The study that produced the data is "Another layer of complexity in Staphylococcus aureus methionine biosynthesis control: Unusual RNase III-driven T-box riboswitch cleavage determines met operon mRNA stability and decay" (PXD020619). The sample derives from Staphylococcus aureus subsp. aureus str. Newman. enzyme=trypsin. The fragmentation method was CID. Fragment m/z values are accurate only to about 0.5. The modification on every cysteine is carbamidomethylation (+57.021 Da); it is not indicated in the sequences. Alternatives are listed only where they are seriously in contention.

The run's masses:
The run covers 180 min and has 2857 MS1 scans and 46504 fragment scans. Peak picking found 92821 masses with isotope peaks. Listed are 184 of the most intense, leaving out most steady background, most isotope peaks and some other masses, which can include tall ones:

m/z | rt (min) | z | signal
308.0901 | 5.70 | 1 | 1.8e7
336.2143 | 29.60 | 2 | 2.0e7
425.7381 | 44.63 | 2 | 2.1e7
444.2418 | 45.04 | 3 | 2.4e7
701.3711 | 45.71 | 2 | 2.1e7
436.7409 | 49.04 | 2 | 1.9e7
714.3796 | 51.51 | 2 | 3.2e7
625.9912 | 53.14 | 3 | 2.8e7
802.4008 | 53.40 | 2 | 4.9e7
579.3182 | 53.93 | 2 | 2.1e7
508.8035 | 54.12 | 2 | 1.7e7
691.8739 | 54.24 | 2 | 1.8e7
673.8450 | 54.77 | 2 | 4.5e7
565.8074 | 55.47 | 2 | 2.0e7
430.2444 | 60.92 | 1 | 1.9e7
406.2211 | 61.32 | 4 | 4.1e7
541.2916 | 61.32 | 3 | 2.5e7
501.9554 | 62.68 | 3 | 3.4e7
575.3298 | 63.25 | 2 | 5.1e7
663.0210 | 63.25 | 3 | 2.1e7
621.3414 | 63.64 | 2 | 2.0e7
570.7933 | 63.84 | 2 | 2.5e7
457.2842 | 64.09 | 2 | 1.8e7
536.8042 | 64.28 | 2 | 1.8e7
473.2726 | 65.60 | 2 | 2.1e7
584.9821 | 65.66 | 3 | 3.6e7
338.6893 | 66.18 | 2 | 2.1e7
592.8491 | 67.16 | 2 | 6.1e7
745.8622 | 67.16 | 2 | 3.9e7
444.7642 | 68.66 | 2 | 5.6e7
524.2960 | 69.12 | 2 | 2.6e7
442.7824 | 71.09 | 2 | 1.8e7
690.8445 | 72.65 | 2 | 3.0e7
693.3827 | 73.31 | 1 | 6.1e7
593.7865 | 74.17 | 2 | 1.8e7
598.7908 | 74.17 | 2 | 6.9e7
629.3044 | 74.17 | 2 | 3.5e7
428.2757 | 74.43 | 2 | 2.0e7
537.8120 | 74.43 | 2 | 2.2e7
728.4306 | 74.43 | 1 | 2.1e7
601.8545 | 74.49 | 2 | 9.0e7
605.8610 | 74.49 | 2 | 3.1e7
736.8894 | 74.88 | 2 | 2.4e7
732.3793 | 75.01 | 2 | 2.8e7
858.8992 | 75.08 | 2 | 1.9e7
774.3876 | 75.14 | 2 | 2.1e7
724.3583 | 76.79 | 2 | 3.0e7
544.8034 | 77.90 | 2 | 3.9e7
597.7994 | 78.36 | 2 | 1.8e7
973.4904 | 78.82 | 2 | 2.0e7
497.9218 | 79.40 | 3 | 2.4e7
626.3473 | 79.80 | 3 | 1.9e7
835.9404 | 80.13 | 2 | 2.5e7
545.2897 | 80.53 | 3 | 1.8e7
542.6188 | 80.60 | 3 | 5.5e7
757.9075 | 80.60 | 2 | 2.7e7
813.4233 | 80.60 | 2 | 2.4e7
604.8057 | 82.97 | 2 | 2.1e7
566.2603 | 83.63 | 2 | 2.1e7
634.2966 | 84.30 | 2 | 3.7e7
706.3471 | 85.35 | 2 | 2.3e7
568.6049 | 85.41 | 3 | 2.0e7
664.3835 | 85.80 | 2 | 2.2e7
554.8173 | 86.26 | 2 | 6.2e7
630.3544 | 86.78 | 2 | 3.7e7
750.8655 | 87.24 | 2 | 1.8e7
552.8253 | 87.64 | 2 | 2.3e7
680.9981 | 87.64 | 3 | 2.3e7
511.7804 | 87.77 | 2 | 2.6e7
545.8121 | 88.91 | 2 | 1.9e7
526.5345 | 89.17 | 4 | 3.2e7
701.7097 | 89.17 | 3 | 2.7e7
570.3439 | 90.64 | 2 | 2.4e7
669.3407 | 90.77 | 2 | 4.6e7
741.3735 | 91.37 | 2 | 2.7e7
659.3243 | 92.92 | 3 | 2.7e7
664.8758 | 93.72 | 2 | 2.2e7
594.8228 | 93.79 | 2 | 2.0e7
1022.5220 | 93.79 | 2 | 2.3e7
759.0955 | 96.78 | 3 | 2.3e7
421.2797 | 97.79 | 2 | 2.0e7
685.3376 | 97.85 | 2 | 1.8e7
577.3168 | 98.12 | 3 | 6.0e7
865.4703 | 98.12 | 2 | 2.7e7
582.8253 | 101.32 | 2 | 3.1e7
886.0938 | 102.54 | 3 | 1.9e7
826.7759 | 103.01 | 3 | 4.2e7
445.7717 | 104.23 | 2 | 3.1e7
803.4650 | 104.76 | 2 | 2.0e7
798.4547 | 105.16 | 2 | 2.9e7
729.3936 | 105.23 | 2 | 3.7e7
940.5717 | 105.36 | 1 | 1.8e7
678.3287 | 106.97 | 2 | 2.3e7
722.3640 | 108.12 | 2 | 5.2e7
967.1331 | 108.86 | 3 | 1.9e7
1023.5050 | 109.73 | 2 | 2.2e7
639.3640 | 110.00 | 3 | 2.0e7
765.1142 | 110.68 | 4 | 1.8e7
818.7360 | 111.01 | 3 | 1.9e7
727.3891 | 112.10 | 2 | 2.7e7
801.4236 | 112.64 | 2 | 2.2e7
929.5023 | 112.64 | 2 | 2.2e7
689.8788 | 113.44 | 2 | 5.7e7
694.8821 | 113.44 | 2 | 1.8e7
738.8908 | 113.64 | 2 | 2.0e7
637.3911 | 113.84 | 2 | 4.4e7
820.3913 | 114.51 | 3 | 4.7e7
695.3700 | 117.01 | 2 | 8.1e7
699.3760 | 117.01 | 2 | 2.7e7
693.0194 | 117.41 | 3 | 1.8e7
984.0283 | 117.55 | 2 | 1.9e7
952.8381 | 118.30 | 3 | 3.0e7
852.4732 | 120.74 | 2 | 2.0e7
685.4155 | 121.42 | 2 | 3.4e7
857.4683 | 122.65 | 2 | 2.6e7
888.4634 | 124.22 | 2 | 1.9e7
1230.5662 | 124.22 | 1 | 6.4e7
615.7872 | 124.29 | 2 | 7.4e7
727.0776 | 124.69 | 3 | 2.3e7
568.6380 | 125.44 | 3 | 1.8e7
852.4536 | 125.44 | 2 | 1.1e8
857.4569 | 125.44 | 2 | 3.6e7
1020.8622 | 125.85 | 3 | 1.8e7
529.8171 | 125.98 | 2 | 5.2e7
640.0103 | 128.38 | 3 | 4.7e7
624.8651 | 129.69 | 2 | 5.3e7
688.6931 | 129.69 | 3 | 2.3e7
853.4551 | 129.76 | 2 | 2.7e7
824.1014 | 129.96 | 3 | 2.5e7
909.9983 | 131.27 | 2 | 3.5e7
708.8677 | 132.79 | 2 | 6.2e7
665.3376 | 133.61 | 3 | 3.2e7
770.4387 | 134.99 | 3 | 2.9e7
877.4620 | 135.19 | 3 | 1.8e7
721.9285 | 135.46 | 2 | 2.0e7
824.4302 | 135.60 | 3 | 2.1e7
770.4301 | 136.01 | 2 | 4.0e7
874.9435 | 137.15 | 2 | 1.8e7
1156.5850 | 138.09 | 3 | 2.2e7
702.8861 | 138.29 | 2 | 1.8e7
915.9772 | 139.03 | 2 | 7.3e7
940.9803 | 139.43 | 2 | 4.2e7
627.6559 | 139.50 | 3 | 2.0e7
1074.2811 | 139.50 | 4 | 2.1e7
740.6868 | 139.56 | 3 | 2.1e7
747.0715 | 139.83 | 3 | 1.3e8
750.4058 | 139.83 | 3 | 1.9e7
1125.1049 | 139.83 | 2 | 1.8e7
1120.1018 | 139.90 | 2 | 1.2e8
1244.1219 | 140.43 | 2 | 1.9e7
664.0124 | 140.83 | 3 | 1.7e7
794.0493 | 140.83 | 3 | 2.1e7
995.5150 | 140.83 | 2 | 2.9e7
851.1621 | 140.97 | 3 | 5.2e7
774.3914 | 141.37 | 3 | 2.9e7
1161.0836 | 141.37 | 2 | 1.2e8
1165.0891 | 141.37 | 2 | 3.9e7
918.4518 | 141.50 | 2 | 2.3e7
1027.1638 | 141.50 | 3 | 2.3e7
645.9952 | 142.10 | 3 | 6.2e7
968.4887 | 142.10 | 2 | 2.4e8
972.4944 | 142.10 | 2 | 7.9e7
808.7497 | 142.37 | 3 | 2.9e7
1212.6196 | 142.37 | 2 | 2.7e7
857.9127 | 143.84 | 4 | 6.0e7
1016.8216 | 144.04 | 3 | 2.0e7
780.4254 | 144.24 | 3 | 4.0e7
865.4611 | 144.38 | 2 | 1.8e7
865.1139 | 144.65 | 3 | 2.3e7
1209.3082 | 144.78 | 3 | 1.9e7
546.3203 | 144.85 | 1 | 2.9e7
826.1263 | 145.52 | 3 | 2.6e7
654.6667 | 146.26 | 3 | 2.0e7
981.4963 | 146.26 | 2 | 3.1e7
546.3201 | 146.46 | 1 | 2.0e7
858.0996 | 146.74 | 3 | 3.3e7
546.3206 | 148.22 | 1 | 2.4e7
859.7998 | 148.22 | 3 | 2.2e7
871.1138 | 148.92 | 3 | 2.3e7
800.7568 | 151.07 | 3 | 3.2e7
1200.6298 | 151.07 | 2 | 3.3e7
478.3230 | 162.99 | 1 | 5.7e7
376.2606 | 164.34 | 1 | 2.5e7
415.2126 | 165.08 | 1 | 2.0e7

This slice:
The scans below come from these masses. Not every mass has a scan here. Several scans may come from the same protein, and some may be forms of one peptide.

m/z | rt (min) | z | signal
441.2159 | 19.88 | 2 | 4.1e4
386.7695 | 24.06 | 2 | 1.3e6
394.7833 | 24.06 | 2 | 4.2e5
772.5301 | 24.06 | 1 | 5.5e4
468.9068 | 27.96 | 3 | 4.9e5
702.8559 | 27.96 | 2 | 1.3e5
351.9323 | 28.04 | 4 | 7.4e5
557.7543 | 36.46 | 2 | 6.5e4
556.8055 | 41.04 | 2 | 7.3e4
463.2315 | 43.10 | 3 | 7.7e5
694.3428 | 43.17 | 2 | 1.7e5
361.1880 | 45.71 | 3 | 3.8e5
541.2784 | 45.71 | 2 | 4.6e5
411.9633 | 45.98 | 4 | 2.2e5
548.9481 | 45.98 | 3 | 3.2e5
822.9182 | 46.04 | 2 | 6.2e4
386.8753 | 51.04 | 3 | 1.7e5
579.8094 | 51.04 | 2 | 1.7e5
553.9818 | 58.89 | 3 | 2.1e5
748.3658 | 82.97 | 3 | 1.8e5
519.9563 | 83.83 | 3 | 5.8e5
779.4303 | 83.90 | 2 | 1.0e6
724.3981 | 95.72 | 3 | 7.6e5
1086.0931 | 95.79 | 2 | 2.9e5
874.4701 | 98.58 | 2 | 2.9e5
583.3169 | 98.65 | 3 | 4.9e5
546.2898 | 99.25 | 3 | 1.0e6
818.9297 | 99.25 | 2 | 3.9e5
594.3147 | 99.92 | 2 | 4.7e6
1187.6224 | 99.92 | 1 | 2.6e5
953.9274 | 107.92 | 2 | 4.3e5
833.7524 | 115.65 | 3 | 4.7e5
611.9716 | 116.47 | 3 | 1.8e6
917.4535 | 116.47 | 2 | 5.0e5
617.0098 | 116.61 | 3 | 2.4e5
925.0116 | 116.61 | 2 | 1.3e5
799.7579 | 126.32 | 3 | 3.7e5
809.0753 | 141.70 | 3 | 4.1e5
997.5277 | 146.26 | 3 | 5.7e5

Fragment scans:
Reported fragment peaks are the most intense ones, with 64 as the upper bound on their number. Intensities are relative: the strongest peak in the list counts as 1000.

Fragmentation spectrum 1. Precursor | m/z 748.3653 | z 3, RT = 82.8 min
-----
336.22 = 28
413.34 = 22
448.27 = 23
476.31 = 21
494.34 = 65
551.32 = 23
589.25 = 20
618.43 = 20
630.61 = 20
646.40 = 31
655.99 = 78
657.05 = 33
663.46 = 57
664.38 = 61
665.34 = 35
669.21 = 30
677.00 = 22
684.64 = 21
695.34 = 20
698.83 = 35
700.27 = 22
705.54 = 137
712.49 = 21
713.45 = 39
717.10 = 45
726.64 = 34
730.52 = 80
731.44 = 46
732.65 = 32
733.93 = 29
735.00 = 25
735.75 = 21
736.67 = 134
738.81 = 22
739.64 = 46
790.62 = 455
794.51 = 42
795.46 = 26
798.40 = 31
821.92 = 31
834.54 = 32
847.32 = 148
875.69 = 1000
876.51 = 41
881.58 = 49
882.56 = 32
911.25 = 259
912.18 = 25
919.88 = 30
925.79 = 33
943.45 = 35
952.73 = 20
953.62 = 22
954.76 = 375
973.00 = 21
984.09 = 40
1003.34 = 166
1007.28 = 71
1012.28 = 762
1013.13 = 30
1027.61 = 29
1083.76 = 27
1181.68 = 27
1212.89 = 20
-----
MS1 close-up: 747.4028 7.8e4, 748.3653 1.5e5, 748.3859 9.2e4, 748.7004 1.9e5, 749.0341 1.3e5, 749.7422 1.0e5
Proposed peptides:
1) GYDSAGIAVVNDDNTTVFKEK | 99%
Source protein: Glutamine--fructose-6-phosphate aminotransferase [isomerizing] (glmS, P64227)
Labelled peaks:
- 875.69: y16^2
- 1012.28: y19^2
- 790.62: y14^2
- 954.76: y18^2
- 911.25: y17^2
- 1003.34: y19-18^2 or y19-17^2
- 847.32: y15^2 or b17^2
- 705.54: y12^2
- 655.99: y11^2
- 494.34: b5
- 664.38: b7
- 665.34: b7 iso1
- 336.22: b3

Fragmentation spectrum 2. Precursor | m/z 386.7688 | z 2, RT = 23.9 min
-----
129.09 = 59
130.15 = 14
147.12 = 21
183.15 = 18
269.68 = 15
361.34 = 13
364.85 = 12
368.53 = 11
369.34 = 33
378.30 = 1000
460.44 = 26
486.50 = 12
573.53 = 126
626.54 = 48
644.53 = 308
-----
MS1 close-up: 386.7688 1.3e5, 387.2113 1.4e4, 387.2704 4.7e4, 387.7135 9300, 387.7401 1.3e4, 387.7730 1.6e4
Proposed peptides:
1) KAIVTLK | 99%
Source protein: Large ribosomal subunit protein uL23 (rplW, A6QJ90)
Labelled peaks:
- 644.53: y6
- 573.53: y5
- 129.09: y1-18
- 460.44: y4
- 147.12: y1
- 361.34: y3

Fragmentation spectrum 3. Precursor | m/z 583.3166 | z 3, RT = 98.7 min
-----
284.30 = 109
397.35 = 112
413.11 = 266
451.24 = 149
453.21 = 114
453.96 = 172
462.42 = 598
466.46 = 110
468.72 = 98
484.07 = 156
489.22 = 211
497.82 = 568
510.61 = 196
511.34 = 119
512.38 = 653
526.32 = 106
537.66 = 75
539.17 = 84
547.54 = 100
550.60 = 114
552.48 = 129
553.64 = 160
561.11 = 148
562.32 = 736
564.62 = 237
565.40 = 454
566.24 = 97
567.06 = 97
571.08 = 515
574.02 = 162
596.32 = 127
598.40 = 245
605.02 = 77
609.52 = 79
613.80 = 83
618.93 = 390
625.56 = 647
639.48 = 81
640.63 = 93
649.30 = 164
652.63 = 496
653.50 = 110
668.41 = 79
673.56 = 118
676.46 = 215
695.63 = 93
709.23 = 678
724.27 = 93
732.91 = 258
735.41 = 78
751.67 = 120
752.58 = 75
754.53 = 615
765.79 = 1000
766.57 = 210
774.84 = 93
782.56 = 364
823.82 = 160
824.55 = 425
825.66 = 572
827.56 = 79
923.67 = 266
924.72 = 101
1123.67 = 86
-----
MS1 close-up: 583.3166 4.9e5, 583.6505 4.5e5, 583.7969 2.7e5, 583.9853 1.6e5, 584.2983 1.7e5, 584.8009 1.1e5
Proposed peptides:
1) NK[Label:13C(6)15N(2)]AEFPEVAELDLVR[Label:13C(6)15N(4)] | 99%
Source protein: Probable glycine dehydrogenase (decarboxylating) subunit 2 (gcvPB, A6QH79)
Labelled peaks:
- 562.32: b10^2
- 512.38: y4
- 625.56: y5
- 754.53: y6
- 462.42: b8^2
- 825.66: y7
- 497.82: b9^2
- 824.55: b7
- 618.93: b11^2
- 782.56: b14^2
- 923.67: b8
- 732.91: b13^2
- 598.40: b5
- 676.46: b12^2
- 553.64: b10-18^2
- 451.24: b4
- 397.35: y3
- 284.30: y2
- 695.63: b6
- 640.63: y11-18^2
- 1123.67: b10

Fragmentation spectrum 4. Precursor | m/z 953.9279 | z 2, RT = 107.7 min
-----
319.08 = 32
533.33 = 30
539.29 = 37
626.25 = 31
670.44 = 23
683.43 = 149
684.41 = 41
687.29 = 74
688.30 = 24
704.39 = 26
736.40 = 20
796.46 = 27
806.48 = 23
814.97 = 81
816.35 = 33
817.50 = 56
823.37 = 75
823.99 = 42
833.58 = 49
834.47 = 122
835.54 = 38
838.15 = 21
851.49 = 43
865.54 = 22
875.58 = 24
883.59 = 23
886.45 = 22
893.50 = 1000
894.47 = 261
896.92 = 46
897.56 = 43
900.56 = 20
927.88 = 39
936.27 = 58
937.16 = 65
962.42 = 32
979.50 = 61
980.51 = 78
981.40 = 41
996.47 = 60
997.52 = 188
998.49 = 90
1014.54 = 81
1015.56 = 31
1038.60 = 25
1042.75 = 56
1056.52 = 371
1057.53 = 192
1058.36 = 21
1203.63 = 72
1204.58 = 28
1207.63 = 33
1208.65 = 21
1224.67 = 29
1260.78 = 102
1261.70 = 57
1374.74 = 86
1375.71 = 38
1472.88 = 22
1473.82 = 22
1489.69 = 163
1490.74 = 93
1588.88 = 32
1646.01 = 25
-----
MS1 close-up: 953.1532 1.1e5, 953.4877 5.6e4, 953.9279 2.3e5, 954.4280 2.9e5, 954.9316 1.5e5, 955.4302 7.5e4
Proposed peptides:
1) NFGVDNGFYPLGSCTMK | 99%
Source protein: Probable glycine dehydrogenase (decarboxylating) subunit 2 (gcvPB, A6QH79)
Labelled peaks:
- 893.50: y8
- 1056.52: y9
- 894.47: y8 iso1
- 1057.53: y9 iso1
- 997.52: b9-17
- 1489.69: y13
- 683.43: y6
- 834.47: b8-17
- 1260.78: y11
- 1490.74: y13 iso1
- 998.49: b9-17 iso1
- 1374.74: y12
- 1014.54: b9
- 687.29: b7-17
- 1203.63: y10
- 996.47: b9-18
- 1261.70: y11 iso1
- 833.58: b8-18
- 851.49: b8
- 684.41: y6 iso1
- 835.54: b8-17 iso1
- 1375.71: y12 iso1
- 539.29: y4
- 1207.63: b11-17
- 319.08: b3
- 1588.88: y14
- 1015.56: b9 iso1
- 626.25: y5
- 533.33: b5
- 1224.67: b11
- 1204.58: y10 iso1
- 796.46: y7
- 704.39: b7
- 1038.60: y9-18
- 875.58: y8-18
- 688.30: b7-17 iso1
- 1208.65: b11-17 iso1

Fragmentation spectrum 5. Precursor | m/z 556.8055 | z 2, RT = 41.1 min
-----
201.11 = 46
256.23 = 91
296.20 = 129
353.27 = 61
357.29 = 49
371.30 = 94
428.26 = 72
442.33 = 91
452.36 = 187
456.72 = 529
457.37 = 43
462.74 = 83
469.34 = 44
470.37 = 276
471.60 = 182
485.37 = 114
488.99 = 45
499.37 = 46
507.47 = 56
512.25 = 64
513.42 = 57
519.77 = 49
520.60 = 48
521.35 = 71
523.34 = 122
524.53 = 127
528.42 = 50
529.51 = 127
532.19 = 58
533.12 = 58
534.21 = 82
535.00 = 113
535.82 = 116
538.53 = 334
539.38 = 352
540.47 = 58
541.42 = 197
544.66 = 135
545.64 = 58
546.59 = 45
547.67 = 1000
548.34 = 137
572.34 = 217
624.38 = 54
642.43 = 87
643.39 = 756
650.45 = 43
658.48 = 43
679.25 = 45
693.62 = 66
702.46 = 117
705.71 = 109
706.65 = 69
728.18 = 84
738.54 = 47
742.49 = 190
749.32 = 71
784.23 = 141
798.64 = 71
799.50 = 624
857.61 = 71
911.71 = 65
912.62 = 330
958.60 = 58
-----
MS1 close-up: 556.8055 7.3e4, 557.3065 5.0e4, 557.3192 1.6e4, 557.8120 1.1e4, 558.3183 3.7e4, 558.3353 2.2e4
Proposed peptides:
1) VTIGVASNDTK[Label:13C(6)15N(2)] | 99%
Source protein: Lipoprotein (NWMN_0428, A0A0H3K722)
Labelled peaks:
- 547.67: prec-18^2
- 643.39: y6
- 799.50: y8
- 456.72: y9^2
- 912.62: y9
- 470.37: b5
- 572.34: y5
- 541.42: b6
- 742.49: y7 or b8
- 452.36: b5-18
- 296.20: b3-18
- 523.34: b6-18
- 485.37: y4
- 371.30: y3 or b4
- 442.33: a5
- 256.23: y2
- 857.61: b9
- 958.60: b10
- 507.47: y10^2
- 201.11: b2

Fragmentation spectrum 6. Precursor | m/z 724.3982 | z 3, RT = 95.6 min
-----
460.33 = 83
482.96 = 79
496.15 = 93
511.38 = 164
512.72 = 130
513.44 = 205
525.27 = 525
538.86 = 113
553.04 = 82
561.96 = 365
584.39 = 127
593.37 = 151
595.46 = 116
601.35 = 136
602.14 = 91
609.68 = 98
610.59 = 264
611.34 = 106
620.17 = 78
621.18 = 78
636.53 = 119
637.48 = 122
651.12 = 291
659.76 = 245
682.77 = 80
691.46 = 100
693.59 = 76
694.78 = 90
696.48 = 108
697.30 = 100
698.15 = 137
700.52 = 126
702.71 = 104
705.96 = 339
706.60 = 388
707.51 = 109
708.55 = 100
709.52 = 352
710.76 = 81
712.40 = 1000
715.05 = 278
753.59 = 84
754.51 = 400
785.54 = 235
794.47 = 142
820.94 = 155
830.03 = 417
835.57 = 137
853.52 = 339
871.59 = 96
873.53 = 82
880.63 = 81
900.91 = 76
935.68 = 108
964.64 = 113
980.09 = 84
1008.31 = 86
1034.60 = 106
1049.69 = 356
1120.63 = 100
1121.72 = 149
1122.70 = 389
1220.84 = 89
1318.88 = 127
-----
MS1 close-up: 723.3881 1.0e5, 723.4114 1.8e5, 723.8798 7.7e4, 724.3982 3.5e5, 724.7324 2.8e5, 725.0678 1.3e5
Proposed peptides:
1) HGTIALIEEGTPVVGLATQEK[Label:13C(6)15N(2)] | 99%
Source protein: a variant or close relative of Glutamine--fructose-6-phosphate aminotransferase [isomerizing] (glmS, P64227)
Labelled peaks:
- 525.27: y10^2
- 830.03: b17^2
- 754.51: y7
- 1122.70: b11
- 706.60: b7
- 561.96: b11^2
- 1049.69: y10
- 709.52: b14^2
- 853.52: y8
- 651.12: b13-18^2
- 610.59: b12^2
- 785.54: b16-18^2
- 513.44: y4
- 511.38: b10^2
- 593.37: b6
- 794.47: b16^2
- 835.57: b8
- 601.35: b12-18^2
- 584.39: y5
- 700.52: b14-18^2
- 964.64: b9
- 707.51: b7 iso1
- 935.68: b19-18^2 or y9-17
- 871.59: b18-18^2
- 553.04: b11-18^2
- 880.63: b18^2
- 482.96: b9^2

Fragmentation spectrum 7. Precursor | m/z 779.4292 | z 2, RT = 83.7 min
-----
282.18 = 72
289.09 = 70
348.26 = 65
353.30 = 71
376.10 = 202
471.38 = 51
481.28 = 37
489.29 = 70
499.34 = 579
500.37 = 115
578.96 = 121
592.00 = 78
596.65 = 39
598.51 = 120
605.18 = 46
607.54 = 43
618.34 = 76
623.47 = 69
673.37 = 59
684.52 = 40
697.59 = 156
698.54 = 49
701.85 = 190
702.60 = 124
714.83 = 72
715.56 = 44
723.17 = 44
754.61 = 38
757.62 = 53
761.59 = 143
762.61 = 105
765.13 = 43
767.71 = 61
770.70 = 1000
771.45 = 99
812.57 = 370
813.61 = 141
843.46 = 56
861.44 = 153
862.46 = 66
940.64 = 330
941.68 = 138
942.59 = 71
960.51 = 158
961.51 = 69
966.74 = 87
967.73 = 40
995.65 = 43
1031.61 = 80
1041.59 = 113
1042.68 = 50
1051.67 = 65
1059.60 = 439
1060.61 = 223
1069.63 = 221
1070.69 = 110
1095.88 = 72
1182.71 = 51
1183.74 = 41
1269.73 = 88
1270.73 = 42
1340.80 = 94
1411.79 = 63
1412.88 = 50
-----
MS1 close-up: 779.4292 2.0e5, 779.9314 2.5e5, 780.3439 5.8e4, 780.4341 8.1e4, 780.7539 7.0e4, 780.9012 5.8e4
Proposed peptides:
1) [Delta:H(2)C(2)]-EGYLEKDVVPIAAK | 85%
2) other | 15%
Source protein: DUF2188 domain-containing protein (NWMN_2406, A0A0H3KIU5)
Labelled peaks:
- 770.70: prec-18^2
- 499.34: y5
- 1059.60: b9
- 812.57: y8
- 940.64: y9
- 1060.61: b9 iso1
- 1069.63: y10
- 376.10: b3
- 701.85: y13^2
- 960.51: b8
- 697.59: y7
- 861.44: b7
- 813.61: y8 iso1
- 941.68: y9 iso1
- 578.96: b10^2
- 598.51: y6
- 500.37: y5 iso1
- 1041.59: b9-18
- 1070.69: y10 iso1
- 1340.80: b12
- 1269.73: b11
- 1031.61: a9
- 592.00: y11^2
- 618.34: b5
- 489.29: b4
- 961.51: b8 iso1
- 862.46: b7 iso1
- 348.26: a3
- 1051.67: y10-18
- 1411.79: b13
- 673.37: y12^2
- 843.46: b7-18
- 471.38: b4-18
- 1182.71: y11
- 1412.88: b13 iso1
- 698.54: y7 iso1
- 1270.73: b11 iso1
- 1183.74: y11 iso1

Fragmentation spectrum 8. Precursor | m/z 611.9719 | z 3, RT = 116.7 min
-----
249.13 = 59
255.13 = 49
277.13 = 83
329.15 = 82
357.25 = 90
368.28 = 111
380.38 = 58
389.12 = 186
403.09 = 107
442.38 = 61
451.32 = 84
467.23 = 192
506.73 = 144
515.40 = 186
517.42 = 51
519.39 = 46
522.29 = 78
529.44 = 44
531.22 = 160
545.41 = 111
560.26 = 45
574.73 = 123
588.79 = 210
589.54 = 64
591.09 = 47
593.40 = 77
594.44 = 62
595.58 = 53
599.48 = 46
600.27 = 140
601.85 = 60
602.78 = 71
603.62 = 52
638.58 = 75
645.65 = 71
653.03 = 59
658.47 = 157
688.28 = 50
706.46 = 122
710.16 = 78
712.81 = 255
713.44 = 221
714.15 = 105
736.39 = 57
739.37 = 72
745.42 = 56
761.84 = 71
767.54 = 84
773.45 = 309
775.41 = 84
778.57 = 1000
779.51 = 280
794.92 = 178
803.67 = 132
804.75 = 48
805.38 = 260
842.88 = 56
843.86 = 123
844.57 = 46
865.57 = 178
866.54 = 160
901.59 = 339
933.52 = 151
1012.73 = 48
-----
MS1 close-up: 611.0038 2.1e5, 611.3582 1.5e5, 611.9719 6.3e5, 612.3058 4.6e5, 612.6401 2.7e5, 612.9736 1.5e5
Proposed peptides:
1) DGRFDDVQQDIEAVVK | 99%
Source protein: Deoxyribose-phosphate aldolase 1 (deoC1, P61108) (or a close relative)
Labelled peaks:
- 901.59: y8
- 773.45: y7
- 805.38: b7
- 588.79: b10^2
- 467.23: b8^2
- 515.40: y9^2
- 794.92: b14^2
- 531.22: b9^2
- 658.47: y6
- 933.52: b8
- 706.46: b6
- 545.41: y5
- 451.32: y8^2
- 329.15: b3
- 745.42: b13^2
- 688.28: b6-18
- 844.57: b15^2

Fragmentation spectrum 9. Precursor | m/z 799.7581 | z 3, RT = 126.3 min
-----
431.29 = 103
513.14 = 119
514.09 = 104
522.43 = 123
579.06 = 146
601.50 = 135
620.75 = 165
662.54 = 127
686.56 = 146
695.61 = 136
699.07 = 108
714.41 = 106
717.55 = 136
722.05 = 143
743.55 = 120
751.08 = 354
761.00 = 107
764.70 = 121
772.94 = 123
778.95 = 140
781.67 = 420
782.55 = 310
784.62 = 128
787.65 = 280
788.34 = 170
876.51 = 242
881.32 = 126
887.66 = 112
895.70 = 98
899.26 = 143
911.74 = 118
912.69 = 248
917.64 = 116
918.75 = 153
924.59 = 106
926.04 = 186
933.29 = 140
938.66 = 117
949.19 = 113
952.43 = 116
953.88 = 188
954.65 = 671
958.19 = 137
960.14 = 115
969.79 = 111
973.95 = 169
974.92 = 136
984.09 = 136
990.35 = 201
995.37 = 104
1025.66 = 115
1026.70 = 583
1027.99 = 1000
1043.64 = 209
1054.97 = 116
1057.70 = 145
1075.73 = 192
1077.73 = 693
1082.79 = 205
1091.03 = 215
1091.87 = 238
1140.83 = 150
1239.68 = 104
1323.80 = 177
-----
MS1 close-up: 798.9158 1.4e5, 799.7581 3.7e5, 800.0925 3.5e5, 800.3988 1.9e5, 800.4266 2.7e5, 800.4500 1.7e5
Proposed peptides:
1) VVNENTAAIMLTNPNTLGIFEK[Label:13C(6)15N(2)] | 90%
Source protein: Probable glycine dehydrogenase (decarboxylating) subunit 2 (gcvPB, A6QH79)
Labelled peaks:
- 1026.70: y9
- 1043.64: b10
- 1140.83: y10
- 686.56: b13^2
- 579.06: b11^2
- 1057.70: b20^2
- 899.26: b17^2
- 984.09: b19^2
- 601.50: y5
- 743.55: y13^2
- 1025.66: b10-18
- 714.41: y6
- 431.29: y3

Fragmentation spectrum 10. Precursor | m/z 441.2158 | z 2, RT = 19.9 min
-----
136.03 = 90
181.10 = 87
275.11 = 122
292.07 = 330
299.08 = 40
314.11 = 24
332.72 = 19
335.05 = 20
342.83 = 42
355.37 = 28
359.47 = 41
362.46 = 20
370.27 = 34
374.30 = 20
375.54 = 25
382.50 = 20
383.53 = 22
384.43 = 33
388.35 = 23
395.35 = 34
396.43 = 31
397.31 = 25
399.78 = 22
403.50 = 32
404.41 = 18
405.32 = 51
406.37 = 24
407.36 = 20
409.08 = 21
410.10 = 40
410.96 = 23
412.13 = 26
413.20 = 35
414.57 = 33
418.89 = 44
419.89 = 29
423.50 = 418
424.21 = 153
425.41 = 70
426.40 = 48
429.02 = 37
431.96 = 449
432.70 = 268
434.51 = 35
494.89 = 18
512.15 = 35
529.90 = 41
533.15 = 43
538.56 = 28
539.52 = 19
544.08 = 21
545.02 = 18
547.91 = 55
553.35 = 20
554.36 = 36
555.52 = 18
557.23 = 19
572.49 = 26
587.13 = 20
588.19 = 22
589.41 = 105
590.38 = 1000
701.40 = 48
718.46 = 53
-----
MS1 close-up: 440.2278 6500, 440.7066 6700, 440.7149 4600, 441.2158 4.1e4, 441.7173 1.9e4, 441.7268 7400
Proposed peptides:
1) YQGYTNK[Label:13C(6)15N(2)] | 95%
Source protein: Large ribosomal subunit protein uL23 (rplW, A6QJ90)
Labelled peaks:
- 590.38: y5
- 431.96: prec-18^2
- 292.07: b2
- 275.11: b2-17
- 718.46: y6
- 512.15: b4
- 370.27: y3

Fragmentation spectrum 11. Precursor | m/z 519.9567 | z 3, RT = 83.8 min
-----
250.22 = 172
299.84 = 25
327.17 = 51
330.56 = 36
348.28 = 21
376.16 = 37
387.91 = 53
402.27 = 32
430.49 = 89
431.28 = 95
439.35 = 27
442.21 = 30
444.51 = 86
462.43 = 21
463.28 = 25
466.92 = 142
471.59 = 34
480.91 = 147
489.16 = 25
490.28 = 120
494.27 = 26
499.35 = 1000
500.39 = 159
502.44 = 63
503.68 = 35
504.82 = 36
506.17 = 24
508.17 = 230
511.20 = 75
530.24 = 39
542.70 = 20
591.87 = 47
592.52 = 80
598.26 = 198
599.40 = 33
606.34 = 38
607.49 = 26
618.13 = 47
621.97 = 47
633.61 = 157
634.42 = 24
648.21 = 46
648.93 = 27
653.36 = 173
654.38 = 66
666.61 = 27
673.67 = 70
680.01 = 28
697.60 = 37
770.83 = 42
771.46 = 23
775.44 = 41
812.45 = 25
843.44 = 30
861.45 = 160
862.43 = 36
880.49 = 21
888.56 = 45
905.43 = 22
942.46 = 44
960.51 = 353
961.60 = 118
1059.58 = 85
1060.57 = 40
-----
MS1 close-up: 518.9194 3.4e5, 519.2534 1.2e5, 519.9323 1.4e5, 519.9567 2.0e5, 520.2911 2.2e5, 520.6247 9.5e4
Same neutral mass as scan 7, in a different charge state and at about the same time. Shared peaks include that scan's b3, b7, b8, b9, y5, y8 and y11^2.
Proposed peptides:
1) [Delta:H(2)C(2)]-EGYLEKDVVPIAAK | 85%
2) other | 15%
Source protein: DUF2188 domain-containing protein (NWMN_2406, A0A0H3KIU5)
Labelled peaks:
- 499.35: y5
- 960.51: b8
- 250.22: y5^2
- 861.45: b7
- 500.39: y5 iso1
- 480.91: b8^2
- 961.60: b8 iso1
- 431.28: b7^2
- 1059.58: b9
- 591.87: y11^2
- 942.46: b8-18
- 1060.57: b9 iso1
- 376.16: b3
- 862.43: b7 iso1
- 402.27: y4
- 843.44: b7-18
- 812.45: y8
- 348.28: a3

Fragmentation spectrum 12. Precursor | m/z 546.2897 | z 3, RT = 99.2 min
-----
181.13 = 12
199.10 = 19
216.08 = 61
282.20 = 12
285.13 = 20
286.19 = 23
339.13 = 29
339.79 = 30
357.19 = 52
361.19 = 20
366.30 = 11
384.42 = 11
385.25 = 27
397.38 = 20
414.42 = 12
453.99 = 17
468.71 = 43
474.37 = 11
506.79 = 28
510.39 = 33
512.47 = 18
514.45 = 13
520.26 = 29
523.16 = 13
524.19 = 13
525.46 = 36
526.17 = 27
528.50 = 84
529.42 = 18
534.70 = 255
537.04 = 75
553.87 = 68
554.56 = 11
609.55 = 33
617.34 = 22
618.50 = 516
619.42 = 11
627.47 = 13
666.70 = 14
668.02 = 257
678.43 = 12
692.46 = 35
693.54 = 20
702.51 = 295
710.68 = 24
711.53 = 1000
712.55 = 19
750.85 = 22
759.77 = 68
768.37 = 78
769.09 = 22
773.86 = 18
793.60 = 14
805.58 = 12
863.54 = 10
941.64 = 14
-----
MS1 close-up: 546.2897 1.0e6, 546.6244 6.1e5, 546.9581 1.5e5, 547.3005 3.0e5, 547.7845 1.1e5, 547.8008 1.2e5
Proposed peptides:
1) TNSVESLLDDKFIR | 99%
Source protein: Probable glycine dehydrogenase (decarboxylating) subunit 2 (gcvPB, A6QH79)
Labelled peaks:
- 711.53: y12^2
- 618.50: y10^2
- 702.51: y12-18^2
- 668.02: y11^2
- 528.50: b10-18^2
- 768.37: y13^2
- 553.87: y9^2
- 216.08: b2
- 357.19: b7-18^2
- 510.39: y8^2
- 339.79: y5^2
- 385.25: b4-17
- 286.19: b3-17

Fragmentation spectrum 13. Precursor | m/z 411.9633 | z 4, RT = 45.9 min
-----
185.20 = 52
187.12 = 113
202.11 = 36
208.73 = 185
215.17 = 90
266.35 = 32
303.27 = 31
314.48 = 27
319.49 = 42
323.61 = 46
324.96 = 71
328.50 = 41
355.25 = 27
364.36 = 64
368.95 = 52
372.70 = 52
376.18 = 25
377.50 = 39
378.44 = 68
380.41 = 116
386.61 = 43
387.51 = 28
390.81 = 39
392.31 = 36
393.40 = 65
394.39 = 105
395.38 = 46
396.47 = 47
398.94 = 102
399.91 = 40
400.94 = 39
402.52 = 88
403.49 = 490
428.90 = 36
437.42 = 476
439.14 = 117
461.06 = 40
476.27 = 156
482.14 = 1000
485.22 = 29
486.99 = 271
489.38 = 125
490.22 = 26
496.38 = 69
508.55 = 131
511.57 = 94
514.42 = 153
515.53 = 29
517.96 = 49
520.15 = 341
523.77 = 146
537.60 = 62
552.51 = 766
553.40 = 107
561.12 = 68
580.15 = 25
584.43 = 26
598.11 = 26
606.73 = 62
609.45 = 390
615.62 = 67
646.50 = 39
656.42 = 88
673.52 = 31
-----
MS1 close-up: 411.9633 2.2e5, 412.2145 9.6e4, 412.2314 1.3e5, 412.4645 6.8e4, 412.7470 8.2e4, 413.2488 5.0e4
Proposed peptides:
1) SNERGEVNIDDLKR | 99%
Source protein: Probable glycine dehydrogenase (decarboxylating) subunit 2 (gcvPB, A6QH79)
Labelled peaks:
- 482.14: y12^3
- 437.42: y7^2
- 520.15: y13^3
- 486.99: y8^2
- 208.73: y3^2
- 439.14: y11^3
- 380.41: y6^2
- 646.50: y5
- 202.11: b2

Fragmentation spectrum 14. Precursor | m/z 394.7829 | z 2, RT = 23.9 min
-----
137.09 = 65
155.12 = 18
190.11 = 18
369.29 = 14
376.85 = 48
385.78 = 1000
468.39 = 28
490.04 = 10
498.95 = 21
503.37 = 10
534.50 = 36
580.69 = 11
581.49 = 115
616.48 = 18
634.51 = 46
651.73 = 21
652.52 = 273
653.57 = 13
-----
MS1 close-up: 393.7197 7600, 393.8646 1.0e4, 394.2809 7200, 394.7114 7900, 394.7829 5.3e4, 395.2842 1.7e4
Proposed peptides:
1) K[Label:13C(6)15N(2)]AIVTLK[Label:13C(6)15N(2)] | 99%
Source protein: Large ribosomal subunit protein uL23 (rplW, A6QJ90)
Labelled peaks:
- 385.78: prec-18^2
- 652.52: y6
- 581.49: y5
- 137.09: y1-18
- 468.39: y4
- 616.48: b6-18
- 369.29: y3
- 653.57: y6 iso1
- 503.37: b5-18

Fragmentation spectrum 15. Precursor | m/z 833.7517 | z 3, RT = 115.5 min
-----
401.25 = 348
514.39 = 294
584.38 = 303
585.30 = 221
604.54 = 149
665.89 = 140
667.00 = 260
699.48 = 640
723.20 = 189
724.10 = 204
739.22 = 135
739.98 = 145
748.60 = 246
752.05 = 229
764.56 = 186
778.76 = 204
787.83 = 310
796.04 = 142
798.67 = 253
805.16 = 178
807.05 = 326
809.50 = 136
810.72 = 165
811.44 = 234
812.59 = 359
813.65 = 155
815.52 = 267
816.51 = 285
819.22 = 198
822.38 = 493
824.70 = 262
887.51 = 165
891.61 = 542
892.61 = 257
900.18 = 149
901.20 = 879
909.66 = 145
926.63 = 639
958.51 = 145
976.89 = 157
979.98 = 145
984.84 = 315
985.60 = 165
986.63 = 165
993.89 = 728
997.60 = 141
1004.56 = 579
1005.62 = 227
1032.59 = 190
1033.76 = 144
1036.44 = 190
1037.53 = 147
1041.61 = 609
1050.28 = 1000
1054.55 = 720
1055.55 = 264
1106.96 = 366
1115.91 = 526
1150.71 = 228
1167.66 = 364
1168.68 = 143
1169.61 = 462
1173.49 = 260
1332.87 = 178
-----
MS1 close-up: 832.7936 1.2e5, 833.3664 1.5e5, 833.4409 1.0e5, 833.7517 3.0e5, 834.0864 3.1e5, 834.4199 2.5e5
Proposed peptides:
1) EIVHNAGGLLYYDGANLNAIMDK[Label:13C(6)15N(2)] | 99%
Source protein: Probable glycine dehydrogenase (decarboxylating) subunit 2 (gcvPB, A6QH79)
Labelled peaks:
- 1050.28: b20^2
- 901.20: b17^2
- 993.89: b19^2
- 1054.55: y10
- 699.48: y6
- 926.63: y8
- 1004.56: b10
- 891.61: b9
- 1115.91: b21^2
- 1169.61: y11
- 1167.66: b11
- 812.59: y7
- 401.25: y3
- 787.83: b15^2
- 584.38: b11^2
- 514.39: y4
- 1055.55: y10 iso1
- 667.00: y12^2
- 1173.49: b22^2
- 892.61: b9 iso1
- 748.60: y13^2
- 752.05: b14^2
- 1005.62: b10 iso1
- 805.16: y14^2
- 1332.87: y12
- 986.63: b10-18
- 813.65: y7 iso1
- 909.66: y17-18^2 or y8-17
- 1168.68: b11 iso1
- 997.60: y9
- 665.89: b12^2

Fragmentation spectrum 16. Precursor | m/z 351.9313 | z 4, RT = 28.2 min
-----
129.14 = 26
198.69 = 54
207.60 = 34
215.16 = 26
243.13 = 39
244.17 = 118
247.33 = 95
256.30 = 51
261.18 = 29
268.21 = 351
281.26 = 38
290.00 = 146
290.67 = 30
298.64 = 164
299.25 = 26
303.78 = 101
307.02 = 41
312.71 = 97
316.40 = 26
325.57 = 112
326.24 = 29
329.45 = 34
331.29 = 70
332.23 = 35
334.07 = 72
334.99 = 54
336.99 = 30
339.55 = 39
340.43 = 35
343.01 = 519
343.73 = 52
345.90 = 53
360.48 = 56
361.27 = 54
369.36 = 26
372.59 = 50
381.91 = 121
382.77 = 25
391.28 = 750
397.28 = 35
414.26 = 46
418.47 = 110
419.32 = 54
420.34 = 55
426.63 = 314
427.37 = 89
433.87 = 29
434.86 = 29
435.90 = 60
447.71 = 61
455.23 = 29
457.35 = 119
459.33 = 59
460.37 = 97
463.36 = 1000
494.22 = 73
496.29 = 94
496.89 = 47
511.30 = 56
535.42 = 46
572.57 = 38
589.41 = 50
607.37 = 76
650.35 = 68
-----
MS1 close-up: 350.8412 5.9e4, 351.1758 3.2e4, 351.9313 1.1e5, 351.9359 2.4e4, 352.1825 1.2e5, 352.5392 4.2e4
Proposed peptides:
1) QREPLMDGPHPK | 99%
Source protein: DUF2188 domain-containing protein (NWMN_2406, A0A0H3KIU5)
Labelled peaks:
- 391.28: y7^2
- 268.21: y5^2 or b2-17
- 426.63: y11^3 or b7-18^2
- 244.17: y2
- 325.57: y6^2
- 460.37: y4-18
- 312.71: b5^2
- 496.29: y9^2
- 650.35: y6
- 511.30: b4
- 535.42: y5
- 414.26: b3

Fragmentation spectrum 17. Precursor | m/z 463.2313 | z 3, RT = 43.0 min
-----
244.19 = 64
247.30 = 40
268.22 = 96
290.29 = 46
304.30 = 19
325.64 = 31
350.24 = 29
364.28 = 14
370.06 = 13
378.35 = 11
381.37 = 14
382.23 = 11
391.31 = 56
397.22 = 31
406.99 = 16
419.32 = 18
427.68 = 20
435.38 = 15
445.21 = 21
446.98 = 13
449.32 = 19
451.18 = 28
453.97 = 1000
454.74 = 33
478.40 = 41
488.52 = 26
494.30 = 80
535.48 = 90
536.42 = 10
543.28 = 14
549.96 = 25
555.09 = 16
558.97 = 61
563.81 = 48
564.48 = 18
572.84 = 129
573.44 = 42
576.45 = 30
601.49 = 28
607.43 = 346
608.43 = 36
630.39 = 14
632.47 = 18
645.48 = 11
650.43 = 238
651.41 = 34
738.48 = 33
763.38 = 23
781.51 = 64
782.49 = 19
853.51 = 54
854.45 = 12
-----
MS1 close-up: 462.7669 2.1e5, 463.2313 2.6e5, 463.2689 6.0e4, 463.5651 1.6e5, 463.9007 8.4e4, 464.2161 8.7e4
Against scan 16, this peptide measures about 17.02 Da lighter. Recurring here: that scan's y2, y5, y6 and y7^2. Shifted by that mass: scan 16's b3 to 397.22, b4 to 494.30.
Proposed peptides:
1) [Gln->pyro-Glu]-QREPLMDGPHPK | 99%
Source protein: DUF2188 domain-containing protein (NWMN_2406, A0A0H3KIU5)
Labelled peaks:
- 607.43: b5
- 650.43: y6
- 572.84: b10^2
- 268.22: b2
- 535.48: y5
- 494.30: b4
- 781.51: y7
- 244.19: y2
- 391.31: y7^2
- 853.51: b7
- 478.40: y4
- 608.43: b5 iso1
- 651.41: y6 iso1
- 738.48: b6
- 397.22: b3
- 782.49: y7 iso1
- 854.45: b7 iso1
- 536.42: y5 iso1

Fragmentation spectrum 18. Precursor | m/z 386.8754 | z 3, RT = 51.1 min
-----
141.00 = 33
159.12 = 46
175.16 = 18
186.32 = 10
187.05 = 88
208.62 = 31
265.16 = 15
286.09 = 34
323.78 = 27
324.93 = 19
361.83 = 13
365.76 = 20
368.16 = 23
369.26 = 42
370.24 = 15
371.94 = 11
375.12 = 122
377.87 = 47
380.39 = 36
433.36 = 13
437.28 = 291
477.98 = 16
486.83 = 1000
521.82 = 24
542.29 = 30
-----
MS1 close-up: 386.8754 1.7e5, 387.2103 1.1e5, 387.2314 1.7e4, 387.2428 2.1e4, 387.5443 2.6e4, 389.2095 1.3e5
Compared with scan 13, this peptide measures about 486.22 Da lighter. The peaks in common include that scan's y3^2, y6^2, y7^2 and y8^2.
Proposed peptides:
1) GEVNIDDLKR | 99%
Source protein: Probable glycine dehydrogenase (decarboxylating) subunit 2 (gcvPB, A6QH79)
Labelled peaks:
- 486.83: y8^2
- 437.28: y7^2
- 187.05: b2
- 159.12: a2
- 380.39: y6^2
- 208.62: y3^2
- 542.29: y9-18^2
- 323.78: y5^2

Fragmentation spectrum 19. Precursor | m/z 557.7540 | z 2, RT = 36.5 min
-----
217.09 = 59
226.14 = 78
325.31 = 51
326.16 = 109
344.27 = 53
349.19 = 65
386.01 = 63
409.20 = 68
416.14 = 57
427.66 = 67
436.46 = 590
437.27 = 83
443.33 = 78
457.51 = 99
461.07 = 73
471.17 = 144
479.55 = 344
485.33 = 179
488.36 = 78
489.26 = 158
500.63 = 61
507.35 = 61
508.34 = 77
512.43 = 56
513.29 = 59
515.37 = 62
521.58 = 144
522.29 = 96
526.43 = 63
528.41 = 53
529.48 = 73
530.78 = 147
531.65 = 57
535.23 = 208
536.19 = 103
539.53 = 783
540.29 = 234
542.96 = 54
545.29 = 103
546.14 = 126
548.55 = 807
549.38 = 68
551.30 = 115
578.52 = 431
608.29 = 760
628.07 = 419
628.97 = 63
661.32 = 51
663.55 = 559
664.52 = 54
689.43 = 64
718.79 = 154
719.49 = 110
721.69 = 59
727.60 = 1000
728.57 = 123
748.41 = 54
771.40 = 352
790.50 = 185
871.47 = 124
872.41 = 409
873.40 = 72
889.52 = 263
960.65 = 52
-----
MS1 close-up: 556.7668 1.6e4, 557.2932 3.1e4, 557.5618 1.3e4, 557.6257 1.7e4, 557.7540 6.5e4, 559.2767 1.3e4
Proposed peptides:
1) ELTYGDSSSR | 99%
Source protein: Peroxide-responsive repressor PerR (perR, Q9RQL3)
Labelled peaks:
- 548.55: prec-18^2
- 608.29: y6
- 436.46: y4 or y8^2
- 872.41: y8
- 771.40: y7
- 489.26: b4-18
- 551.30: y5
- 326.16: b3-18
- 873.40: y8 iso1
- 349.19: y3
- 507.35: b4
- 748.41: b7-18
- 344.27: b3
- 661.32: b6-18

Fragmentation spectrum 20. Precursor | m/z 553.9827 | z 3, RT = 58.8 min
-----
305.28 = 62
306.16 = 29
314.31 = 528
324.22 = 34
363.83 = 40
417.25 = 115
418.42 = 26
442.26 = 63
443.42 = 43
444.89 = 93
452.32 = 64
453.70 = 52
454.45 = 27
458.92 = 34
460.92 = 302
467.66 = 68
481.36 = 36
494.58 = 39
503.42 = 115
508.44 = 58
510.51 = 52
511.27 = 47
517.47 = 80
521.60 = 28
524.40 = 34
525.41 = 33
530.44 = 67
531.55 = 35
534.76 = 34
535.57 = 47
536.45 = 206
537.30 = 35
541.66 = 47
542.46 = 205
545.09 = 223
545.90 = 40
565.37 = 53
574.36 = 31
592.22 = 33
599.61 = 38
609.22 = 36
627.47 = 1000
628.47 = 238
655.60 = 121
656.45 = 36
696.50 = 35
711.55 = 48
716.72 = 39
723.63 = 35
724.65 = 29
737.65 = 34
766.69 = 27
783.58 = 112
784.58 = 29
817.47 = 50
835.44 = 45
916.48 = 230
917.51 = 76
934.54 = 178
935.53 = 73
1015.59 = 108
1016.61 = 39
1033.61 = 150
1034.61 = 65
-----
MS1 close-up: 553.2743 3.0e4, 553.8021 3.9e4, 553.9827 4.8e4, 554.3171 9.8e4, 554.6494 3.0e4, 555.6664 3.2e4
Proposed peptides:
1) EGYLEKDVVPIAAKK | 99%
Source protein: DUF2188 domain-containing protein (NWMN_2406, A0A0H3KIU5)
Labelled peaks:
- 627.47: y6
- 314.31: y9^3 or y6^2
- 628.47: y6 iso1
- 916.48: b8-18
- 934.54: b8
- 1033.61: b9
- 417.25: y4
- 1015.59: b9-18
- 517.47: b9^2
- 935.53: b8 iso1
- 530.44: y5
- 1034.61: b9 iso1
- 817.47: b7-18
- 835.44: b7
- 363.83: y7^2
- 1016.61: b9-18 iso1
- 599.61: y11^2
- 737.65: y13^2
- 574.36: b5-18

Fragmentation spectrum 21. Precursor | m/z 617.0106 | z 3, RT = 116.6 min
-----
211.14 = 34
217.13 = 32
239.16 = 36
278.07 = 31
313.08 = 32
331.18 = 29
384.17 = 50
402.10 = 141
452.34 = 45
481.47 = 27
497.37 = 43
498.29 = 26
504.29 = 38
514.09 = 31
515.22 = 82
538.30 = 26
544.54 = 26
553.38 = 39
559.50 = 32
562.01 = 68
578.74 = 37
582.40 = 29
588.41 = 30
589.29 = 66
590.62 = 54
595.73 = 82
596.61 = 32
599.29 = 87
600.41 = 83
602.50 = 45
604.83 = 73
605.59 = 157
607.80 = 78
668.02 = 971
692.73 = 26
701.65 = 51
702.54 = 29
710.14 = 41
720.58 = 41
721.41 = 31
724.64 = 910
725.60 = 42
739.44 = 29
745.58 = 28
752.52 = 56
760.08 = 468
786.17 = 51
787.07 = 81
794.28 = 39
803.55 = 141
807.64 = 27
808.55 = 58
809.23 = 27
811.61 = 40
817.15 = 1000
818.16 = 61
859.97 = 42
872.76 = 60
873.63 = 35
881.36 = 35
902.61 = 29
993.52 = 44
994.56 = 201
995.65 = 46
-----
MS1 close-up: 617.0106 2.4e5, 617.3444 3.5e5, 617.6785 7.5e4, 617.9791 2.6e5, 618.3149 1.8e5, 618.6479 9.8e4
Proposed peptides:
1) DTNAIIVYTLIKPEMK | 99%
Source protein: Putative pyruvate, phosphate dikinase regulatory protein (NWMN_1466, A6QHA6) (or a close relative)
Labelled peaks:
- 817.15: y14^2
- 668.02: y11^2
- 724.64: y12^2
- 760.08: y13^2
- 402.10: b4
- 515.22: b5
- 562.01: y9^2
- 384.17: b4-18
- 504.29: y4
- 217.13: b2
- 313.08: b3-18
- 278.07: y2
- 331.18: b3

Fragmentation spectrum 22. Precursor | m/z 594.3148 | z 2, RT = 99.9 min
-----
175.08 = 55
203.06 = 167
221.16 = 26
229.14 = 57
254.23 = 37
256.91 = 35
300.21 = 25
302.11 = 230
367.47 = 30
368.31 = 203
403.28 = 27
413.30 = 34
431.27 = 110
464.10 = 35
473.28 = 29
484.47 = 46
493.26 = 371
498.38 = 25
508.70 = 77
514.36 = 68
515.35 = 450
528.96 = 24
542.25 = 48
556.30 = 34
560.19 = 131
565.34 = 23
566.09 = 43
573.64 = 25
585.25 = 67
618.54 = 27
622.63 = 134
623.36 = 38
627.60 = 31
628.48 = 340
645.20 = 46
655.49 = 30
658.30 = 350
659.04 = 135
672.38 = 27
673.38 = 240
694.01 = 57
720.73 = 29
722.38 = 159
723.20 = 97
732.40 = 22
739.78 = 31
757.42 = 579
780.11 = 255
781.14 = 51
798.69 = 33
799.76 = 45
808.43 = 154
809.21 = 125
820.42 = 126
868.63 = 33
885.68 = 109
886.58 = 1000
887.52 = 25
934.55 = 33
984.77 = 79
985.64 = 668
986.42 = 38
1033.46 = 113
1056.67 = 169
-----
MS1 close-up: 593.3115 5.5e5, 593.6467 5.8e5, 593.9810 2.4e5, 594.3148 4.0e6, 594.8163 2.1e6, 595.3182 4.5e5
Proposed peptides:
1) MAVEEIFNVK[Label:13C(6)15N(2)] | 99%
Source protein: Large ribosomal subunit protein uL23 (rplW, A6QJ90)
Labelled peaks:
- 886.58: y7
- 985.64: y8
- 757.42: y6
- 515.35: y4
- 493.26: y8^2
- 628.48: y5
- 673.38: b6
- 302.11: b3
- 368.31: y3
- 1056.67: y9
- 203.06: b2
- 560.19: b5
- 820.42: b7
- 1033.46: b9
- 431.27: b4
- 175.08: a2
- 542.25: b5-18
- 254.23: y2
- 413.30: b4-18
- 934.55: b8
- 655.49: b6-18
- 403.28: a4
- 498.38: y4-17
- 887.52: y7 iso1
- 528.96: y9^2

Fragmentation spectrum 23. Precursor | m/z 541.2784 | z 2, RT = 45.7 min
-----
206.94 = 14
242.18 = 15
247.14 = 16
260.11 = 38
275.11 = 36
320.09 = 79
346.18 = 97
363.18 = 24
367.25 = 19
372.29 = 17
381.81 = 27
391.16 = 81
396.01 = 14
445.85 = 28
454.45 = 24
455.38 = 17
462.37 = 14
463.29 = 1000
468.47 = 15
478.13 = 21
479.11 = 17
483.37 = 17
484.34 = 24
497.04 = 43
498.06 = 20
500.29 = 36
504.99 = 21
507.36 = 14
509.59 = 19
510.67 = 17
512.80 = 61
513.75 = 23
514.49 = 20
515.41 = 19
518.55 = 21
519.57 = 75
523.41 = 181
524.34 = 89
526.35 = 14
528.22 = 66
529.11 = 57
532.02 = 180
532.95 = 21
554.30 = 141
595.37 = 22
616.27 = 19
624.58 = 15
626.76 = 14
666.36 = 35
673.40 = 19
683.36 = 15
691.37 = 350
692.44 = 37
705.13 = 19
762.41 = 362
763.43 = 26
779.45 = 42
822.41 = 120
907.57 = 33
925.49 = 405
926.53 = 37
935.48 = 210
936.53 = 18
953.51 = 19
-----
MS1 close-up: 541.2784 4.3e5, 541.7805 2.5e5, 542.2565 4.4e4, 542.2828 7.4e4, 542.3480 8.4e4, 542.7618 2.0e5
Proposed peptides:
1) GVYAHYMLK | 99%
Source protein: Glutamine--fructose-6-phosphate aminotransferase [isomerizing] (glmS, P64227)
Labelled peaks:
- 463.29: y7^2
- 925.49: y7
- 762.41: y6
- 691.37: y5
- 935.48: b8
- 532.02: prec-18^2
- 554.30: y4
- 822.41: b7
- 346.18: y5^2 or b6^2
- 391.16: b4 or y3
- 320.09: b3
- 528.22: b5
- 512.80: y8^2
- 260.11: y2
- 926.53: y7 iso1
- 692.44: y5 iso1
- 500.29: a5
- 381.81: y6^2
- 763.43: y6 iso1
- 363.18: a4
- 936.53: b8 iso1

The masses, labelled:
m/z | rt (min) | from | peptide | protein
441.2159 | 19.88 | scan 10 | YQGYTNK[Label:13C(6)15N(2)] | rplW
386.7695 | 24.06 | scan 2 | KAIVTLK | rplW
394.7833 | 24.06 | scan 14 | K[Label:13C(6)15N(2)]AIVTLK[Label:13C(6)15N(2)] | rplW
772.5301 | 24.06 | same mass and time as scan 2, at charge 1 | KAIVTLK | rplW
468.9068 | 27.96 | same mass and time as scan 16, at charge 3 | QREPLMDGPHPK | DUF2188 domain-containing protein (A0A0H3KIU5)
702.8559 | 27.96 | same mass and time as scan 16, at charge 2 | QREPLMDGPHPK | DUF2188 domain-containing protein (A0A0H3KIU5)
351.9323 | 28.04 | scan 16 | QREPLMDGPHPK | DUF2188 domain-containing protein (A0A0H3KIU5)
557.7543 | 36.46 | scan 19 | ELTYGDSSSR | perR
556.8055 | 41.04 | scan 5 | VTIGVASNDTK[Label:13C(6)15N(2)] | Lipoprotein (A0A0H3K722)
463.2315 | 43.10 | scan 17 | [Gln->pyro-Glu]-QREPLMDGPHPK | DUF2188 domain-containing protein (A0A0H3KIU5)
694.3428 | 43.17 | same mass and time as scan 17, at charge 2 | [Gln->pyro-Glu]-QREPLMDGPHPK | DUF2188 domain-containing protein (A0A0H3KIU5)
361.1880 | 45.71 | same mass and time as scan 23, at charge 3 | GVYAHYMLK | glmS
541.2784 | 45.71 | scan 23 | GVYAHYMLK | glmS
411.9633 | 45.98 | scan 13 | SNERGEVNIDDLKR | gcvPB
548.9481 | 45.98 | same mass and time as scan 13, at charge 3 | SNERGEVNIDDLKR | gcvPB
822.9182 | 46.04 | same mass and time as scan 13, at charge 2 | SNERGEVNIDDLKR | gcvPB
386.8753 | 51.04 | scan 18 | GEVNIDDLKR | gcvPB
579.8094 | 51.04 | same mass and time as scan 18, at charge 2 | GEVNIDDLKR | gcvPB
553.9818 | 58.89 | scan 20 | EGYLEKDVVPIAAKK | DUF2188 domain-containing protein (A0A0H3KIU5)
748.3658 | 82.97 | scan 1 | GYDSAGIAVVNDDNTTVFKEK | glmS
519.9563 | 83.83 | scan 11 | [Delta:H(2)C(2)]-EGYLEKDVVPIAAK | DUF2188 domain-containing protein (A0A0H3KIU5)
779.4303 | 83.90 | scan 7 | [Delta:H(2)C(2)]-EGYLEKDVVPIAAK | DUF2188 domain-containing protein (A0A0H3KIU5)
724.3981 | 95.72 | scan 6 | HGTIALIEEGTPVVGLATQEK[Label:13C(6)15N(2)] | a variant or close relative of glmS
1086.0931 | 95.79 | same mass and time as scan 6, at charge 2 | HGTIALIEEGTPVVGLATQEK[Label:13C(6)15N(2)] | a variant or close relative of glmS
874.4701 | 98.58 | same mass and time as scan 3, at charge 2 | NK[Label:13C(6)15N(2)]AEFPEVAELDLVR[Label:13C(6)15N(4)] | gcvPB
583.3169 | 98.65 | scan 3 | NK[Label:13C(6)15N(2)]AEFPEVAELDLVR[Label:13C(6)15N(4)] | gcvPB
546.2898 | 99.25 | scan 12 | TNSVESLLDDKFIR | gcvPB
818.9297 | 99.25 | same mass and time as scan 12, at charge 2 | TNSVESLLDDKFIR | gcvPB
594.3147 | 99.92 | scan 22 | MAVEEIFNVK[Label:13C(6)15N(2)] | rplW
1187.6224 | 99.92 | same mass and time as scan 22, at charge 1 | MAVEEIFNVK[Label:13C(6)15N(2)] | rplW
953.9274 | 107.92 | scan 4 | NFGVDNGFYPLGSCTMK | gcvPB
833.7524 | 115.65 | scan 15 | EIVHNAGGLLYYDGANLNAIMDK[Label:13C(6)15N(2)] | gcvPB
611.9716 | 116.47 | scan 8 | DGRFDDVQQDIEAVVK | deoC1 (or a close relative)
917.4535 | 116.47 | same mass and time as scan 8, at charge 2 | DGRFDDVQQDIEAVVK | deoC1 (or a close relative)
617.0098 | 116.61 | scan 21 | DTNAIIVYTLIKPEMK | NWMN_1466 (or a close relative)
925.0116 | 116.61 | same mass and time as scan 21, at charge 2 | DTNAIIVYTLIKPEMK | NWMN_1466 (or a close relative)
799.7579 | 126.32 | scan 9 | VVNENTAAIMLTNPNTLGIFEK[Label:13C(6)15N(2)] | gcvPB
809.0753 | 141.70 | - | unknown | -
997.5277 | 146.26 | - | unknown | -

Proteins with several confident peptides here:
- Scans 1, 6 and 23: 3 peptides of Glutamine--fructose-6-phosphate aminotransferase [isomerizing] (glmS, P64227) or of its close relatives.
- Scans 2, 10, 14 and 22: 3 peptides of Large ribosomal subunit protein uL23 (rplW, A6QJ90). These scans cover residues 40-49, 68-74 and 77-83 of its 91 residues.
- Scans 3, 4, 9, 12, 13, 15 and 18: 7 peptides of Probable glycine dehydrogenase (decarboxylating) subunit 2 (gcvPB, A6QH79). These scans cover residues 29-42, 44-58, 67-83, 192-227 and 234-256 of its 490 residues.
- Scans 7, 11, 16, 17 and 20: 3 peptides of DUF2188 domain-containing protein (NWMN_2406, A0A0H3KIU5). These scans cover residues 57-71 and 143-154 of its 162 residues.